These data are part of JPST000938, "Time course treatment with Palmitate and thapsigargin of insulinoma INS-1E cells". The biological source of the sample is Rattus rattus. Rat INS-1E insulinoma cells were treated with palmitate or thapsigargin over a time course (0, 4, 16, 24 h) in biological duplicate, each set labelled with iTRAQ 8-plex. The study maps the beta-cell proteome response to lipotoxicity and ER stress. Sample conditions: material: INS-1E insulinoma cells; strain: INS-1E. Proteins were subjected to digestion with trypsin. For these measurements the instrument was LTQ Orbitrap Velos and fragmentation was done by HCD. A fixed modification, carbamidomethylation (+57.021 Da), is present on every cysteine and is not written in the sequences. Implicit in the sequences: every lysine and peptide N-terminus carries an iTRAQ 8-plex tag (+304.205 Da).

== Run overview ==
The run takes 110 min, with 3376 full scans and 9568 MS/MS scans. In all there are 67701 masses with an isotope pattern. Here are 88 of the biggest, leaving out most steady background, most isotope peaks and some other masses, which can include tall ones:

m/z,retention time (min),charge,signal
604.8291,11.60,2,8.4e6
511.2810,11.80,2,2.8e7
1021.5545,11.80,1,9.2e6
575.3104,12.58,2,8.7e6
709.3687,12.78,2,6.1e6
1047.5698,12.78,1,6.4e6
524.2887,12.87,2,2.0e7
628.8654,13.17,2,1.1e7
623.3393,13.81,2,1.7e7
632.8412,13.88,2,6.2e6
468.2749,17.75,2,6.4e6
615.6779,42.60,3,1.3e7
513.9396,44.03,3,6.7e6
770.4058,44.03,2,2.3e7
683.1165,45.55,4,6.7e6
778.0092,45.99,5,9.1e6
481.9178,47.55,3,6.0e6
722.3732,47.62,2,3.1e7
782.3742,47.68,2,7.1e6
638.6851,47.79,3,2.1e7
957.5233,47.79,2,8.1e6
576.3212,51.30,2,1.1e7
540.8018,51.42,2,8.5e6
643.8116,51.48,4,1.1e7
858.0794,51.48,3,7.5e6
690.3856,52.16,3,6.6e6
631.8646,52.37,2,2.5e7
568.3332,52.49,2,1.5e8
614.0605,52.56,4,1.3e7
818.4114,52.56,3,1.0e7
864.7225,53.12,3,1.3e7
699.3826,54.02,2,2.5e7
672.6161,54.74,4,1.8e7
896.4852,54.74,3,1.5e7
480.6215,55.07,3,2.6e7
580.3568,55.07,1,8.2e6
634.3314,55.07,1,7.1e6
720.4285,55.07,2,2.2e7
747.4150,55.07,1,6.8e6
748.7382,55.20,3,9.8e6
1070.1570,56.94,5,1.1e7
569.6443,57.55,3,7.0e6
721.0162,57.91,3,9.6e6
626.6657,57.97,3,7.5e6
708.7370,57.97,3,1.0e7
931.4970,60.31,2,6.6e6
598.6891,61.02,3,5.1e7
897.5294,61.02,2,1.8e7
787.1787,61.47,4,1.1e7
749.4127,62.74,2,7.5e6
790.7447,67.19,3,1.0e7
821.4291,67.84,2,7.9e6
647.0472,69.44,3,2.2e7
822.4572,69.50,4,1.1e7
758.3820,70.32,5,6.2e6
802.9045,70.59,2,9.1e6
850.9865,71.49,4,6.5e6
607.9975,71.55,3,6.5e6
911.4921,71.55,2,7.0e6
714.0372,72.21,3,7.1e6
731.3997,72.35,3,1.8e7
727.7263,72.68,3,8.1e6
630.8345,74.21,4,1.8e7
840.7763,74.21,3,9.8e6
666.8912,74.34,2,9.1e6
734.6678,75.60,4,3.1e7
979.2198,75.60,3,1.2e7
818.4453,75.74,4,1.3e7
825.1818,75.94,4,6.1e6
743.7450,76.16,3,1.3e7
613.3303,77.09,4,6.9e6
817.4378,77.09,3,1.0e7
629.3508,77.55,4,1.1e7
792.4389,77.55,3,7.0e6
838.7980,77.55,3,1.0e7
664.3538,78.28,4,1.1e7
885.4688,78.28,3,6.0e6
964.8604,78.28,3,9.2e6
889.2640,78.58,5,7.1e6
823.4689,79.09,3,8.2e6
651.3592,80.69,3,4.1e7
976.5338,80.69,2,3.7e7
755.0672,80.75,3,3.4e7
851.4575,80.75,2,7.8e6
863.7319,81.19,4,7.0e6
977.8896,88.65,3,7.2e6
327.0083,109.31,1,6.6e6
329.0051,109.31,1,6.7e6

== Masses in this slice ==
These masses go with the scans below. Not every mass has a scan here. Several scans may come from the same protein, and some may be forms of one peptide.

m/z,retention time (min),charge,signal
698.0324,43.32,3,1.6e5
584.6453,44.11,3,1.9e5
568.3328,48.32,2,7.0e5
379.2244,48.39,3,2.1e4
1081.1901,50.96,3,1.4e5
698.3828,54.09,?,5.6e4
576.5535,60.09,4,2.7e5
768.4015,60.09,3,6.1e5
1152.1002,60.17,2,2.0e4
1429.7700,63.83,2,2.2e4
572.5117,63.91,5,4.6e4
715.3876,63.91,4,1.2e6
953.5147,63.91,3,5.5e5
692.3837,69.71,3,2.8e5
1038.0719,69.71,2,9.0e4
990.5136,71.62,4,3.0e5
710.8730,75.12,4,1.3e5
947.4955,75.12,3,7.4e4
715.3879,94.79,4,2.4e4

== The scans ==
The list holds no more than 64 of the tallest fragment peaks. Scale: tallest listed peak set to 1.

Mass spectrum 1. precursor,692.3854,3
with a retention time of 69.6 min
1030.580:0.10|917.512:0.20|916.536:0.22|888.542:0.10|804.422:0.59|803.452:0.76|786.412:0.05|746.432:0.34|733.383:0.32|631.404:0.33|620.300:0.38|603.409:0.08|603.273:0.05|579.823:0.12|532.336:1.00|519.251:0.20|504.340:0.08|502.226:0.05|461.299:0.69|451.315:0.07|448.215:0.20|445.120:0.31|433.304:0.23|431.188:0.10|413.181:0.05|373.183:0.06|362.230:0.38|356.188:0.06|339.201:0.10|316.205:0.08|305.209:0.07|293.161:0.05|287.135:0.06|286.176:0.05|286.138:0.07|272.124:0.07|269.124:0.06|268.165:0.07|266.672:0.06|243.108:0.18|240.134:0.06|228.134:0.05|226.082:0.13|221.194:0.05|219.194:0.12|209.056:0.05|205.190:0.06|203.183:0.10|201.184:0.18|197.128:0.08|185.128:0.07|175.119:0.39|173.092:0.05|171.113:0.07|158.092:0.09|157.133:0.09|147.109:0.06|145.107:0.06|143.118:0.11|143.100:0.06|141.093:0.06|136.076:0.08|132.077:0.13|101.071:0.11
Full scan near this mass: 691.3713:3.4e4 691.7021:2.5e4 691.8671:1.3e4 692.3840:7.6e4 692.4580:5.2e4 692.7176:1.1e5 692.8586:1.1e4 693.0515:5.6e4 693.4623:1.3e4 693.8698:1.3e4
Suggested sequence: GVAVDGLNQLAITAGSER
Confidence: 99%
Protein: WD repeat domain 36 (Wdr36, F1MA04, Rattus norvegicus)
Ions assigned: 101.071 is Q immonium | 143.118 is int. VA-CO | 157.133 is int. LA-CO | 158.092 is y1-NH3+ | 171.113 is int. VA | 173.092 is int. TA | 175.119 is y1+ | 185.128 is int. LA | 228.134 is int. LN | 243.108 is int. NQ | 268.165 is int. AIT-H2O | 272.124 is int. VDG | 286.138 is int. AVD | 286.176 is int. AIT | 287.135 is y2-NH3+ | 305.209 is tag ion | 356.188 is int. LNQ | 362.230 is b1+ | 373.183 is y3-H2O+ | 431.188 is y4-NH3+ | 433.304 is a2+ | 448.215 is y4+ | 461.299 is b2+ | 502.226 is y5-NH3+ | 504.340 is a3+ | 519.251 is y5+ | 532.336 is b3+ | 603.273 is y6-NH3+ | 603.409 is a4+ | 620.300 is y6+ | 631.404 is b4+ | 733.383 is y7+ | 746.432 is b5+ | 786.412 is y8-H2O+ | 803.452 is b6+ | 804.422 is y8+ | 888.542 is a7+ | 916.536 is b7+ | 917.512 is y9+ | 1030.580 is b8+

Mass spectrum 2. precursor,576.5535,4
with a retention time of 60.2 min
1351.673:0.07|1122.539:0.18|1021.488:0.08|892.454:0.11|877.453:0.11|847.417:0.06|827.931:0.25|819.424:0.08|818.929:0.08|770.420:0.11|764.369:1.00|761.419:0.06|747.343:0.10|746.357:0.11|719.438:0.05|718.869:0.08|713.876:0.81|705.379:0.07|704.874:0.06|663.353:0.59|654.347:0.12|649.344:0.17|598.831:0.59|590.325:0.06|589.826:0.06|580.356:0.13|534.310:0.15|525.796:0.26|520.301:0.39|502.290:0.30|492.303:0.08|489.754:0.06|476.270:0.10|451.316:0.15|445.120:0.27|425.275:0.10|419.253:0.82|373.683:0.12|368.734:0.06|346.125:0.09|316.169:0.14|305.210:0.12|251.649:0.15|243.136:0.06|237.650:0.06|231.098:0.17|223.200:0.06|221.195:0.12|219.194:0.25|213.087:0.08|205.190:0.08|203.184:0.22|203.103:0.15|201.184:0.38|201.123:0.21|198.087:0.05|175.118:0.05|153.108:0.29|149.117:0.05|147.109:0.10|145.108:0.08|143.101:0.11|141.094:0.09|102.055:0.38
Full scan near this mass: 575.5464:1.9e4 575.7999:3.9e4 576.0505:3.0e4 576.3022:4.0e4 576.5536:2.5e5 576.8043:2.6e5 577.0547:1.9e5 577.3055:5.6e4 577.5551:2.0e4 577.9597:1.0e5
Suggested sequence: NTEDLTEEW(+31.99)LREK
Confidence: 90%
Protein: Glia maturation factor beta (Gmfb, Q63228, Rattus norvegicus)
Ions assigned: 102.055 is E immonium | 203.103 is int. TE-CO | 213.087 is int. TE-H2O | 231.098 is int. TE | 305.210 is tag ion | 346.125 is int. TED | 368.734 is y3++ | 419.253 is b1+ | 425.275 is y4++ | 451.316 is y1+ | 492.303 is a2+ | 502.290 is b2-H2O+ | 520.301 is b2+ | 525.796 is y5-NH3++ | 534.310 is y5++ | 580.356 is y2+ | 589.826 is y6-H2O++ | 590.325 is y6-H2O++ isotope | 598.831 is y6++ | 649.344 is b3+ | 654.347 is y7-H2O++ | 663.353 is y7++ | 704.874 is y8-H2O++ | 705.379 is y8-H2O++ isotope | 713.876 is y8++ | 719.438 is y3-NH3+ | 746.357 is b4-H2O+ | 747.343 is b4-NH3+ | 761.419 is y9-H2O++ | 764.369 is b4+ | 770.420 is y9++ | 818.929 is y10-H2O++ | 819.424 is y10-NH3++ | 827.931 is y10++ | 877.453 is b5+ | 892.454 is y11++

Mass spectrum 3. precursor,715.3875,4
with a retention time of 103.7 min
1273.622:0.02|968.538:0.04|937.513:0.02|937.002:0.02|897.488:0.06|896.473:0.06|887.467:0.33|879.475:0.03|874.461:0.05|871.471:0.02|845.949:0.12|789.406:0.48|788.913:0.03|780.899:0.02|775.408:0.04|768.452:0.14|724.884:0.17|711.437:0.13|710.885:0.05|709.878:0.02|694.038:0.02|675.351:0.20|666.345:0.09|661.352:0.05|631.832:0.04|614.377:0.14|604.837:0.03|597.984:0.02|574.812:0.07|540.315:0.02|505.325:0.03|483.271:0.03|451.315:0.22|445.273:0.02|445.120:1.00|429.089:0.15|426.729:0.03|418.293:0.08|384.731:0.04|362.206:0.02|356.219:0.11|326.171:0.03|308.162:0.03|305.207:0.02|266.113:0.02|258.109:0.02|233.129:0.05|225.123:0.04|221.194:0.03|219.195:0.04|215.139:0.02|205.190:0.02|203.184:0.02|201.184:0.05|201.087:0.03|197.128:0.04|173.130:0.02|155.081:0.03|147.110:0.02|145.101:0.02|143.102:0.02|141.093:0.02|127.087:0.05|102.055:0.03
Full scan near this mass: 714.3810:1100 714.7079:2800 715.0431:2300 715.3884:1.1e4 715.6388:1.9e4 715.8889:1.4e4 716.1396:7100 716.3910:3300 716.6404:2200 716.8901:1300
Suggested sequence: LSISGRDDNSVELTVAEGPYK
Confidence: 99%
Protein: Glucosidase II alpha subunit (Ganab, D3ZAN3, Rattus norvegicus)
Ions assigned: 102.055 is E immonium | 127.087 is int. GP-CO | 155.081 is int. GP | 197.128 is int. LT-H2O | 201.087 is int. AE | 215.139 is int. LT | 258.109 is int. AEG | 305.207 is tag ion | 356.219 is y3++ | 384.731 is y4++ | 418.293 is b1+ | 451.315 is y1+ | 505.325 is b2+ | 574.812 is b8++ | 614.377 is y2+ | 631.832 is b9++ | 666.345 is b10-H2O++ | 675.351 is b10++ | 710.885 is p-H2O++++ | 711.437 is y3+ | 724.884 is b11++ | 768.452 is y4+ | 780.899 is b12-NH3++ | 789.406 is b12++ | 845.949 is b13++ | 879.475 is y5-H2O+ | 887.467 is b14-H2O++ | 896.473 is b14++ | 897.488 is y5+ | 937.002 is b15-H2O++ | 937.513 is b15-H2O++ isotope | 968.538 is y6+

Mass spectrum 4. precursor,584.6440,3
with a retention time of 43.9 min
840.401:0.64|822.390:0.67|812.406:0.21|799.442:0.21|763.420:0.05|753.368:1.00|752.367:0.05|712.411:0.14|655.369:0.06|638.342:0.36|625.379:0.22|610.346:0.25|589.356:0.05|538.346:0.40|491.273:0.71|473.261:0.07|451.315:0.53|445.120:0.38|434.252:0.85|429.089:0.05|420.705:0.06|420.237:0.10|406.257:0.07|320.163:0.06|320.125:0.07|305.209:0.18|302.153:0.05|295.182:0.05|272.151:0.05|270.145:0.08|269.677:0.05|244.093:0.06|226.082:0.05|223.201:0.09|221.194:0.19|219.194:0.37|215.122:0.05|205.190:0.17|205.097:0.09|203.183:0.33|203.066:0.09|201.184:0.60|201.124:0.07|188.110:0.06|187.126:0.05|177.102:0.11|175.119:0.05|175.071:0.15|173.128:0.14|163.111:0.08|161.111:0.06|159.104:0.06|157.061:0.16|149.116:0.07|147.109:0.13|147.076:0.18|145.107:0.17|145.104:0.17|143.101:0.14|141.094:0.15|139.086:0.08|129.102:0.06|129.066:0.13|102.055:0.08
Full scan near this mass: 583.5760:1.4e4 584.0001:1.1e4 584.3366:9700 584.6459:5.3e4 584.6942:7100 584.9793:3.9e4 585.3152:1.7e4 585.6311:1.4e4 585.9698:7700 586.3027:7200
Suggested sequence: EGFDSISSSSK
Confidence: 99%
Protein: Conserved oligomeric Golgi complex subunit 1 (Cog1, A0A8I6AFV4, Rattus norvegicus)
Ions assigned: 102.055 is E immonium | 147.076 is int. SS-CO | 157.061 is int. SS-H2O | 173.128 is int. SI-CO | 175.071 is int. SS | 177.102 is int. GF-CO | 201.124 is int. SI | 203.066 is int. DS | 205.097 is int. GF | 269.677 is y2++ | 305.209 is tag ion | 320.125 is int. GFD | 406.257 is a1+ | 434.252 is b1+ | 451.315 is y1+ | 473.261 is b2-H2O+ | 491.273 is b2+ | 538.346 is y2+ | 610.346 is a3+ | 625.379 is y3+ | 638.342 is b3+ | 712.411 is y4+ | 753.368 is b4+ | 799.442 is y5+ | 812.406 is a5+ | 822.390 is b5-H2O+ | 840.401 is b5+

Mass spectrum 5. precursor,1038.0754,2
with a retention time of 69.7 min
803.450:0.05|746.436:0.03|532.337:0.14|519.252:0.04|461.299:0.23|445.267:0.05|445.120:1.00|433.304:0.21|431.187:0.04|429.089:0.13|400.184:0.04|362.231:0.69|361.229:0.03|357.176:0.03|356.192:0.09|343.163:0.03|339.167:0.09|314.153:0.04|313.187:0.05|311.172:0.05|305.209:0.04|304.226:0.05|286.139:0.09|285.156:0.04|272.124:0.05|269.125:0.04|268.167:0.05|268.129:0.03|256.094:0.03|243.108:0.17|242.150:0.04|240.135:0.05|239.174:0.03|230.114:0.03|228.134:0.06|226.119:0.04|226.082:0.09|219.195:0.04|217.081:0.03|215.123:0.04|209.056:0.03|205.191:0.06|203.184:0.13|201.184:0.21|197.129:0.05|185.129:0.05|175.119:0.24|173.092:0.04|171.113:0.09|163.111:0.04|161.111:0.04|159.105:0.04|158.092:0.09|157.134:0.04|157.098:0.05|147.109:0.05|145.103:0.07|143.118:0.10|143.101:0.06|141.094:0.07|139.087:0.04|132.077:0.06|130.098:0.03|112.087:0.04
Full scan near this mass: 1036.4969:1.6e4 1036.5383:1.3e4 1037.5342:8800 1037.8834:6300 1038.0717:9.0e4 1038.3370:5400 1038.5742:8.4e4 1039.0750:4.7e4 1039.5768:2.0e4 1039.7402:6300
Same neutral mass as scan 1, in a different charge state and at about the same time. Recurring here: that scan's b1+, b2+, b3+, b5+, b6+, y1+ and y5+.
Suggested sequence: GVAVDGLNQLAITAGSER
Confidence: 90%
Protein: WD repeat domain 36 (Wdr36, F1MA04, Rattus norvegicus)
Ions assigned: 112.087 is R-NH3 immonium | 158.092 is y1-NH3+ | 175.119 is y1+ | 230.114 is int. TAG | 272.124 is int. VDG | 285.156 is int. GLN | 286.139 is int. AVD | 305.209 is tag ion | 313.187 is int. QLA | 343.163 is int. AVDG | 356.192 is int. LNQ | 362.231 is b1+ | 400.184 is int. DGLN | 431.187 is y4-NH3+ | 433.304 is a2+ | 461.299 is b2+ | 519.252 is y5+ | 532.337 is b3+ | 746.436 is b5+ | 803.450 is b6+

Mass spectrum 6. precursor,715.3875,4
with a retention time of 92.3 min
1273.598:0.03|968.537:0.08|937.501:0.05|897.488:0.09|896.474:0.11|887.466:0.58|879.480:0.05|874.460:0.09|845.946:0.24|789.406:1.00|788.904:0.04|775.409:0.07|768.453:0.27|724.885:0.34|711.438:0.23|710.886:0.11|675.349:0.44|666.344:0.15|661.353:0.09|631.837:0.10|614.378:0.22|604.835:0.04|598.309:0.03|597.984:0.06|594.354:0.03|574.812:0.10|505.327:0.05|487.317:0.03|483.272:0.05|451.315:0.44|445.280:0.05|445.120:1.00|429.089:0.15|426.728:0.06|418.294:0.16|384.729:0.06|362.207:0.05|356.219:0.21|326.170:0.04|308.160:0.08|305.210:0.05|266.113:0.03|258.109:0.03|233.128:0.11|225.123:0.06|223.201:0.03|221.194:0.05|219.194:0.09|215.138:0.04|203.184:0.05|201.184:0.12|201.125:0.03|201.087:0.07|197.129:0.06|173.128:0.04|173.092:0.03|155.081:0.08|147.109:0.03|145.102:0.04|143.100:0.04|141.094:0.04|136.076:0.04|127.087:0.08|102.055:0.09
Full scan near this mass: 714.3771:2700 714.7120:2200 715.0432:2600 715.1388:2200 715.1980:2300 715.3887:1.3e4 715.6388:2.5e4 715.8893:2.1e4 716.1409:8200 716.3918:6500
Same precursor as scan 3, but 11 min earlier. Recurring here: that scan's y1+, y2+, y3+, y3++, y4+, y4++, y5+ and y6+.
Suggested sequence: LSISGRDDNSVELTVAEGPYK
Confidence: 99%
Protein: Glucosidase II alpha subunit (Ganab, D3ZAN3, Rattus norvegicus)
Ions assigned: 102.055 is E immonium | 127.087 is int. GP-CO | 136.076 is Y immonium | 155.081 is int. GP | 173.092 is int. AE-CO | 173.128 is int. SI-CO | 197.129 is int. LT-H2O | 201.087 is int. AE | 201.125 is int. SI | 215.138 is int. LT | 258.109 is int. AEG | 305.210 is tag ion | 356.219 is y3++ | 384.729 is y4++ | 418.294 is b1+ | 451.315 is y1+ | 487.317 is b2-H2O+ | 505.327 is b2+ | 574.812 is b8++ | 614.378 is y2+ | 631.837 is b9++ | 666.344 is b10-H2O++ | 675.349 is b10++ | 710.886 is p-H2O++++ | 711.438 is y3+ | 724.885 is b11++ | 768.453 is y4+ | 789.406 is b12++ | 845.946 is b13++ | 879.480 is y5-H2O+ | 887.466 is b14-H2O++ | 896.474 is b14++ | 897.488 is y5+ | 937.501 is b15-NH3++ | 968.537 is y6+

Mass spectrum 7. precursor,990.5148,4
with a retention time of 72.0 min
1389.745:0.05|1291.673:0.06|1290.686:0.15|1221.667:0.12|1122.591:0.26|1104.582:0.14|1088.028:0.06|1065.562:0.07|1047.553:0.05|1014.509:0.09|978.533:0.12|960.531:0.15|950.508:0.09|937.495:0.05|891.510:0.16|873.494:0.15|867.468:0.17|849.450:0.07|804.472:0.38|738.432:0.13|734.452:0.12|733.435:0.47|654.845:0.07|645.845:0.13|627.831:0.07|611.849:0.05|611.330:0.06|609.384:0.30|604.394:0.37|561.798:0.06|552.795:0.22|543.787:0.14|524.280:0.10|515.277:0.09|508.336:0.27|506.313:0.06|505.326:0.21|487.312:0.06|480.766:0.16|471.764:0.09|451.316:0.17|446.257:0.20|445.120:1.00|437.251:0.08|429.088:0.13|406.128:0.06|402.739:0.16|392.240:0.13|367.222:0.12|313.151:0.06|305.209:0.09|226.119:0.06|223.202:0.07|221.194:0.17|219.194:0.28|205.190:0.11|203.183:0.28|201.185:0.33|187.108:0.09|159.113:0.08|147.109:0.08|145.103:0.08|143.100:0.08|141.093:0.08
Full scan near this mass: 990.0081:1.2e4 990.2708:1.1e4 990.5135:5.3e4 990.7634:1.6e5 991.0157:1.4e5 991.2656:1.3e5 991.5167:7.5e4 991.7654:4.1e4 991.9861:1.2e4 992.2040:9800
Suggested sequence: SLVEASSSGVSVLSLCEKGDAM(+15.99)IM(+15.99)EETGK
Confidence: 99%
Protein: Proliferation-associated protein 2G4 (Pa2g4, Q6AYD3, Rattus norvegicus)
Ions assigned: 159.113 is int. VS-CO | 187.108 is int. VS | 305.209 is tag ion | 392.240 is b1+ | 406.128 is int. M(+15.99)EE | 451.316 is y1+ | 487.312 is b2-H2O+ | 505.326 is b2+ | 508.336 is y2+ | 604.394 is b3+ | 609.384 is y3+ | 733.435 is b4+ | 738.432 is y4+ | 804.472 is b5+ | 849.450 is y5-H2O+ | 867.468 is y5+ | 873.494 is b6-H2O+ | 891.510 is b6+ | 950.508 is y6-CH4SO+ | 960.531 is b7-H2O+ | 978.533 is b7+ | 1014.509 is y6+ | 1047.553 is b8-H2O+ | 1065.562 is b8+ | 1104.582 is b9-H2O+ | 1122.591 is b9+ | 1221.667 is b10+ | 1290.686 is b11-H2O+ | 1291.673 is b11-H2O+ isotope | 1389.745 is b12-H2O+

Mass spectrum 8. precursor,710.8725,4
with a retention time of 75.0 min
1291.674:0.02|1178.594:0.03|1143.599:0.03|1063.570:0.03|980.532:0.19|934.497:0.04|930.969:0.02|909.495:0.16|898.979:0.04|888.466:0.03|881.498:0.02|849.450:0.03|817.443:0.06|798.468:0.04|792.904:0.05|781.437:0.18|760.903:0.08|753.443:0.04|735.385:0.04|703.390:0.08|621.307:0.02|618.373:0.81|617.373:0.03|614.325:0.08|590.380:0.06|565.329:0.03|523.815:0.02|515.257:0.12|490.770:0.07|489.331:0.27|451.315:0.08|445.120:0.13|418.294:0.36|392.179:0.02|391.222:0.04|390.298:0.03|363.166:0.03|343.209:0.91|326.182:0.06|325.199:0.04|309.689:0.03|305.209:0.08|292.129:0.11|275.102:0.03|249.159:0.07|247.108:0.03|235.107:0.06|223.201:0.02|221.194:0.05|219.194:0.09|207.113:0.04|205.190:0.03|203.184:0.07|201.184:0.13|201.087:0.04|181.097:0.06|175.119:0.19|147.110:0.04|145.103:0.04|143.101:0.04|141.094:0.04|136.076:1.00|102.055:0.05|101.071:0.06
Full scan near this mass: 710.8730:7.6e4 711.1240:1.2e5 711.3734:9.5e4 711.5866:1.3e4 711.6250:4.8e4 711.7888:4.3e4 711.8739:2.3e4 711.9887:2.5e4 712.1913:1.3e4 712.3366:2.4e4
Suggested sequence: LAEYQAYIDFEM(+15.99)KVGDPAR
Confidence: 99%
Protein: Spliceosome associated factor 3, U4/U6 recycling protein (Sart3, D3ZAS8, Rattus norvegicus)
Ions assigned: 101.071 is Q immonium | 102.055 is E immonium | 136.076 is Y immonium | 175.119 is y1+ | 201.087 is int. AE | 207.113 is int. AY-CO | 235.107 is int. AY | 292.129 is int. YQ | 305.209 is tag ion | 325.199 is y3-H2O+ | 326.182 is y3-NH3+ | 343.209 is y3+ | 363.166 is int. YQA | 390.298 is a1+ | 392.179 is int. YID | 418.294 is b1+ | 489.331 is b2+ | 515.257 is y5+ | 523.815 is y7++ | 590.380 is a3+ | 614.325 is y6+ | 618.373 is b3+ | 703.390 is y10-CH4SO++ | 735.385 is y10++ | 753.443 is a4+ | 760.903 is y11-CH4SO++ | 781.437 is b4+ | 792.904 is y11++ | 817.443 is y12-CH4SO++ | 849.450 is y12++ | 881.498 is a5+ | 898.979 is y13-CH4SO++ | 909.495 is b5+ | 930.969 is y13++ | 980.532 is b6+ | 1143.599 is b7+

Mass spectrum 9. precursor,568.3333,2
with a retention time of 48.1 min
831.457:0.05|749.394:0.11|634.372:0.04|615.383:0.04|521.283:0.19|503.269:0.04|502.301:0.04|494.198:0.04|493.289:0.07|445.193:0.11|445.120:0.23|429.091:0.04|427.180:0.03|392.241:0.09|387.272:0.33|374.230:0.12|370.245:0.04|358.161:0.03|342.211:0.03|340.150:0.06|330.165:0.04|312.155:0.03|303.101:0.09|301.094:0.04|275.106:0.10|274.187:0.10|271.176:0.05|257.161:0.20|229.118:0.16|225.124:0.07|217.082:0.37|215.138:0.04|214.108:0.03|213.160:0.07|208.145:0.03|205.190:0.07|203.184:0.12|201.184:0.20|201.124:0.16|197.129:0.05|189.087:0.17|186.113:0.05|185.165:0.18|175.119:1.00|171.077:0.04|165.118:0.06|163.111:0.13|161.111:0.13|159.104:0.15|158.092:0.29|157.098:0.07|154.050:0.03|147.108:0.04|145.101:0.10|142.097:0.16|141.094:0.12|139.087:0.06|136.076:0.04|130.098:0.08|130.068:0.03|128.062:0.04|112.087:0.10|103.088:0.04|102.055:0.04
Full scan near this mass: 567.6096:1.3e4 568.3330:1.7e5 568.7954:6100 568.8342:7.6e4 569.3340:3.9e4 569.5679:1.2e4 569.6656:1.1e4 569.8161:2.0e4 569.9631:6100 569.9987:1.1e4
Suggested sequence: SELDIVR
Confidence: 99%
Protein: Target of myb1 like 2 membrane trafficking protein (Tom1l2, A0A8I5ZP70, Rattus norvegicus)
Ions assigned: 102.055 is E immonium | 112.087 is R-NH3 immonium | 158.092 is y1-NH3+ | 175.119 is y1+ | 257.161 is y2-NH3+ | 274.187 is y2+ | 340.150 is int. ELD-H2O | 358.161 is int. ELD | 370.245 is y3-NH3+ | 387.272 is y3+ | 392.241 is b1+ | 493.289 is a2+ | 502.301 is y4+ | 521.283 is b2+ | 615.383 is y5+ | 634.372 is b3+ | 749.394 is b4+

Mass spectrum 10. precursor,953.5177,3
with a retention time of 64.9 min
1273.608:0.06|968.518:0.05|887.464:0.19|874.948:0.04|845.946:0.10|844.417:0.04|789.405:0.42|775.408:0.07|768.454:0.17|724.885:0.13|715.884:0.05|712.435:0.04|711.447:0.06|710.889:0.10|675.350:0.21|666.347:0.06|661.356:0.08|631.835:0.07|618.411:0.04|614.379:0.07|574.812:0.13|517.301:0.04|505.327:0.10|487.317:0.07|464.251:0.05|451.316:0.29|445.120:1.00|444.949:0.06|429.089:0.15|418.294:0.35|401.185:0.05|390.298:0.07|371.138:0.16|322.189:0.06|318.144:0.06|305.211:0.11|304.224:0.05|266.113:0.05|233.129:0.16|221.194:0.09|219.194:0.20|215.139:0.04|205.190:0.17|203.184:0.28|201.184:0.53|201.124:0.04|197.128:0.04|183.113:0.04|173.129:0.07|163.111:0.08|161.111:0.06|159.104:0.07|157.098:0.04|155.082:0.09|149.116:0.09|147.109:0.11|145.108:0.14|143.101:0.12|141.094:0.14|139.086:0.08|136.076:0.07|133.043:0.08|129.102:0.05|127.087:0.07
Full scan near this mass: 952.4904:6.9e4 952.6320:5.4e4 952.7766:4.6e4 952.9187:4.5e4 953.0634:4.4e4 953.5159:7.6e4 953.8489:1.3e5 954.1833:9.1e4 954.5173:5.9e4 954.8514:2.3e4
The same neutral mass as scan 3, in a different charge state, but 39 min earlier. The peaks in common include that scan's b9++, b10++, b11++, b12++, b13++, y1+, y2+ and y4+.
Suggested sequence: LSISGRDDNSVELTVAEGPYK
Confidence: 99%
Protein: Glucosidase II alpha subunit (Ganab, D3ZAN3, Rattus norvegicus)
Ions assigned: 136.076 is Y immonium | 305.211 is tag ion | 318.144 is int. GPY | 390.298 is a1+ | 418.294 is b1+ | 451.316 is y1+ | 487.317 is b2-H2O+ | 505.327 is b2+ | 517.301 is b7++ | 574.812 is b8++ | 614.379 is y2+ | 618.411 is b3+ | 631.835 is b9++ | 666.347 is b10-H2O++ | 675.350 is b10++ | 715.884 is b11-H2O++ | 724.885 is b11++ | 768.454 is y4+ | 789.405 is b12++ | 845.946 is b13++ | 887.464 is b14-H2O++

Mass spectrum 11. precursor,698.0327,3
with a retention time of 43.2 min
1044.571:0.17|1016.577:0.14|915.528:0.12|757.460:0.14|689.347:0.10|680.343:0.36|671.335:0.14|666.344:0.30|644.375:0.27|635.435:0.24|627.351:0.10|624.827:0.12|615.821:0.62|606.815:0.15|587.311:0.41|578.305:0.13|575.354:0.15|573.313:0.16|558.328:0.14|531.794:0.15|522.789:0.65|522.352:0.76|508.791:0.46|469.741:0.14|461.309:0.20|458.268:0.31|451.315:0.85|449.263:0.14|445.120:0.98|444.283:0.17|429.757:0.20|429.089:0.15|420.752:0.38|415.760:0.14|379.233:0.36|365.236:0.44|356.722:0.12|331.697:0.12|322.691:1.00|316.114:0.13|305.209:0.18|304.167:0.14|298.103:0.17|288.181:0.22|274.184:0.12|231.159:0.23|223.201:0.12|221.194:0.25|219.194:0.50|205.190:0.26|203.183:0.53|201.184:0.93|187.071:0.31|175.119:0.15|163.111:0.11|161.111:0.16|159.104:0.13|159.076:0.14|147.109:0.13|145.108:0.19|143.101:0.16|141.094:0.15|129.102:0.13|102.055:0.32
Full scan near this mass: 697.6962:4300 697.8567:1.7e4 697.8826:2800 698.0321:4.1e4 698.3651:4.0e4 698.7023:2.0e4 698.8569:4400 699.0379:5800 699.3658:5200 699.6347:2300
Suggested sequence: VDPPM(+15.99)GEEGNHKR at M+2
Confidence: 65%
Other contenders: VDP(+15.99)PMGEEGNHKR at M+2, probability 10%; VDPP(+15.99)MGEEGNHKR at M+2, probability 10%; other, probability 15%
The fragments leave the site open.
Protein: La ribonucleoprotein 1, translational regulator (Larp1, A0A8I6GJC3, Rattus norvegicus)
Ions assigned (top candidate): 102.055 is E immonium | 175.119 is y1+ | 305.209 is tag ion | 429.757 is y4++ | 458.268 is y5++ | 522.789 is y6++ | 578.305 is y7-H2O++ | 587.311 is y7++ | 606.815 is y8-H2O++ | 615.821 is y8++ | 680.343 is y9-H2O++ | 689.347 is y9++ | 915.528 is y5+ | 1044.571 is y6+

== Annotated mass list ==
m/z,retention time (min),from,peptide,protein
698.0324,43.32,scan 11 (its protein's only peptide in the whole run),VDPPM(+15.99)GEEGNHKR at M+2 (site uncertain),Larp1 (rests on one peptide)
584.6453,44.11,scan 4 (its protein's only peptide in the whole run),EGFDSISSSSK,Cog1 (rests on one peptide)
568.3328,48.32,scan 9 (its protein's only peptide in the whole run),SELDIVR,Tom1l2 (rests on one peptide)
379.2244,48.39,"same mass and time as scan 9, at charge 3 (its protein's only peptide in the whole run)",SELDIVR,Tom1l2 (rests on one peptide)
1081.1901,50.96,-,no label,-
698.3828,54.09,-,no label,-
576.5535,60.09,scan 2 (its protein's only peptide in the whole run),NTEDLTEEW(+31.99)LREK,Gmfb (rests on one peptide)
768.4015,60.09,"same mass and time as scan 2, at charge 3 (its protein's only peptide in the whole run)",NTEDLTEEW(+31.99)LREK,Gmfb (rests on one peptide)
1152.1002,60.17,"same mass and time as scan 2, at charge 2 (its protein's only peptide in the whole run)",NTEDLTEEW(+31.99)LREK,Gmfb (rests on one peptide)
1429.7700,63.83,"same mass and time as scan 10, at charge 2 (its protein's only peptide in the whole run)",LSISGRDDNSVELTVAEGPYK,Ganab (rests on one peptide)
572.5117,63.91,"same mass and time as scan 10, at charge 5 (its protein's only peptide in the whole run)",LSISGRDDNSVELTVAEGPYK,Ganab (rests on one peptide)
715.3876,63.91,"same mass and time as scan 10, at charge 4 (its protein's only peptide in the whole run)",LSISGRDDNSVELTVAEGPYK,Ganab (rests on one peptide)
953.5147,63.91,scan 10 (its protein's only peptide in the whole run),LSISGRDDNSVELTVAEGPYK,Ganab (rests on one peptide)
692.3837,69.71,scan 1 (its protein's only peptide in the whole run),GVAVDGLNQLAITAGSER,Wdr36 (rests on one peptide)
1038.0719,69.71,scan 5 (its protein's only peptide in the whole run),GVAVDGLNQLAITAGSER,Wdr36 (rests on one peptide)
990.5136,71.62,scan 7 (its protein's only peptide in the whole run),SLVEASSSGVSVLSLCEKGDAM(+15.99)IM(+15.99)EETGK,Pa2g4 (rests on one peptide)
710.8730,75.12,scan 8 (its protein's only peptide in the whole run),LAEYQAYIDFEM(+15.99)KVGDPAR,Sart3 (rests on one peptide)
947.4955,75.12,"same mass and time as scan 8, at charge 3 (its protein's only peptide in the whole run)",LAEYQAYIDFEM(+15.99)KVGDPAR,Sart3 (rests on one peptide)
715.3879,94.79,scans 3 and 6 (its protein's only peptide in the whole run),LSISGRDDNSVELTVAEGPYK,Ganab (rests on one peptide)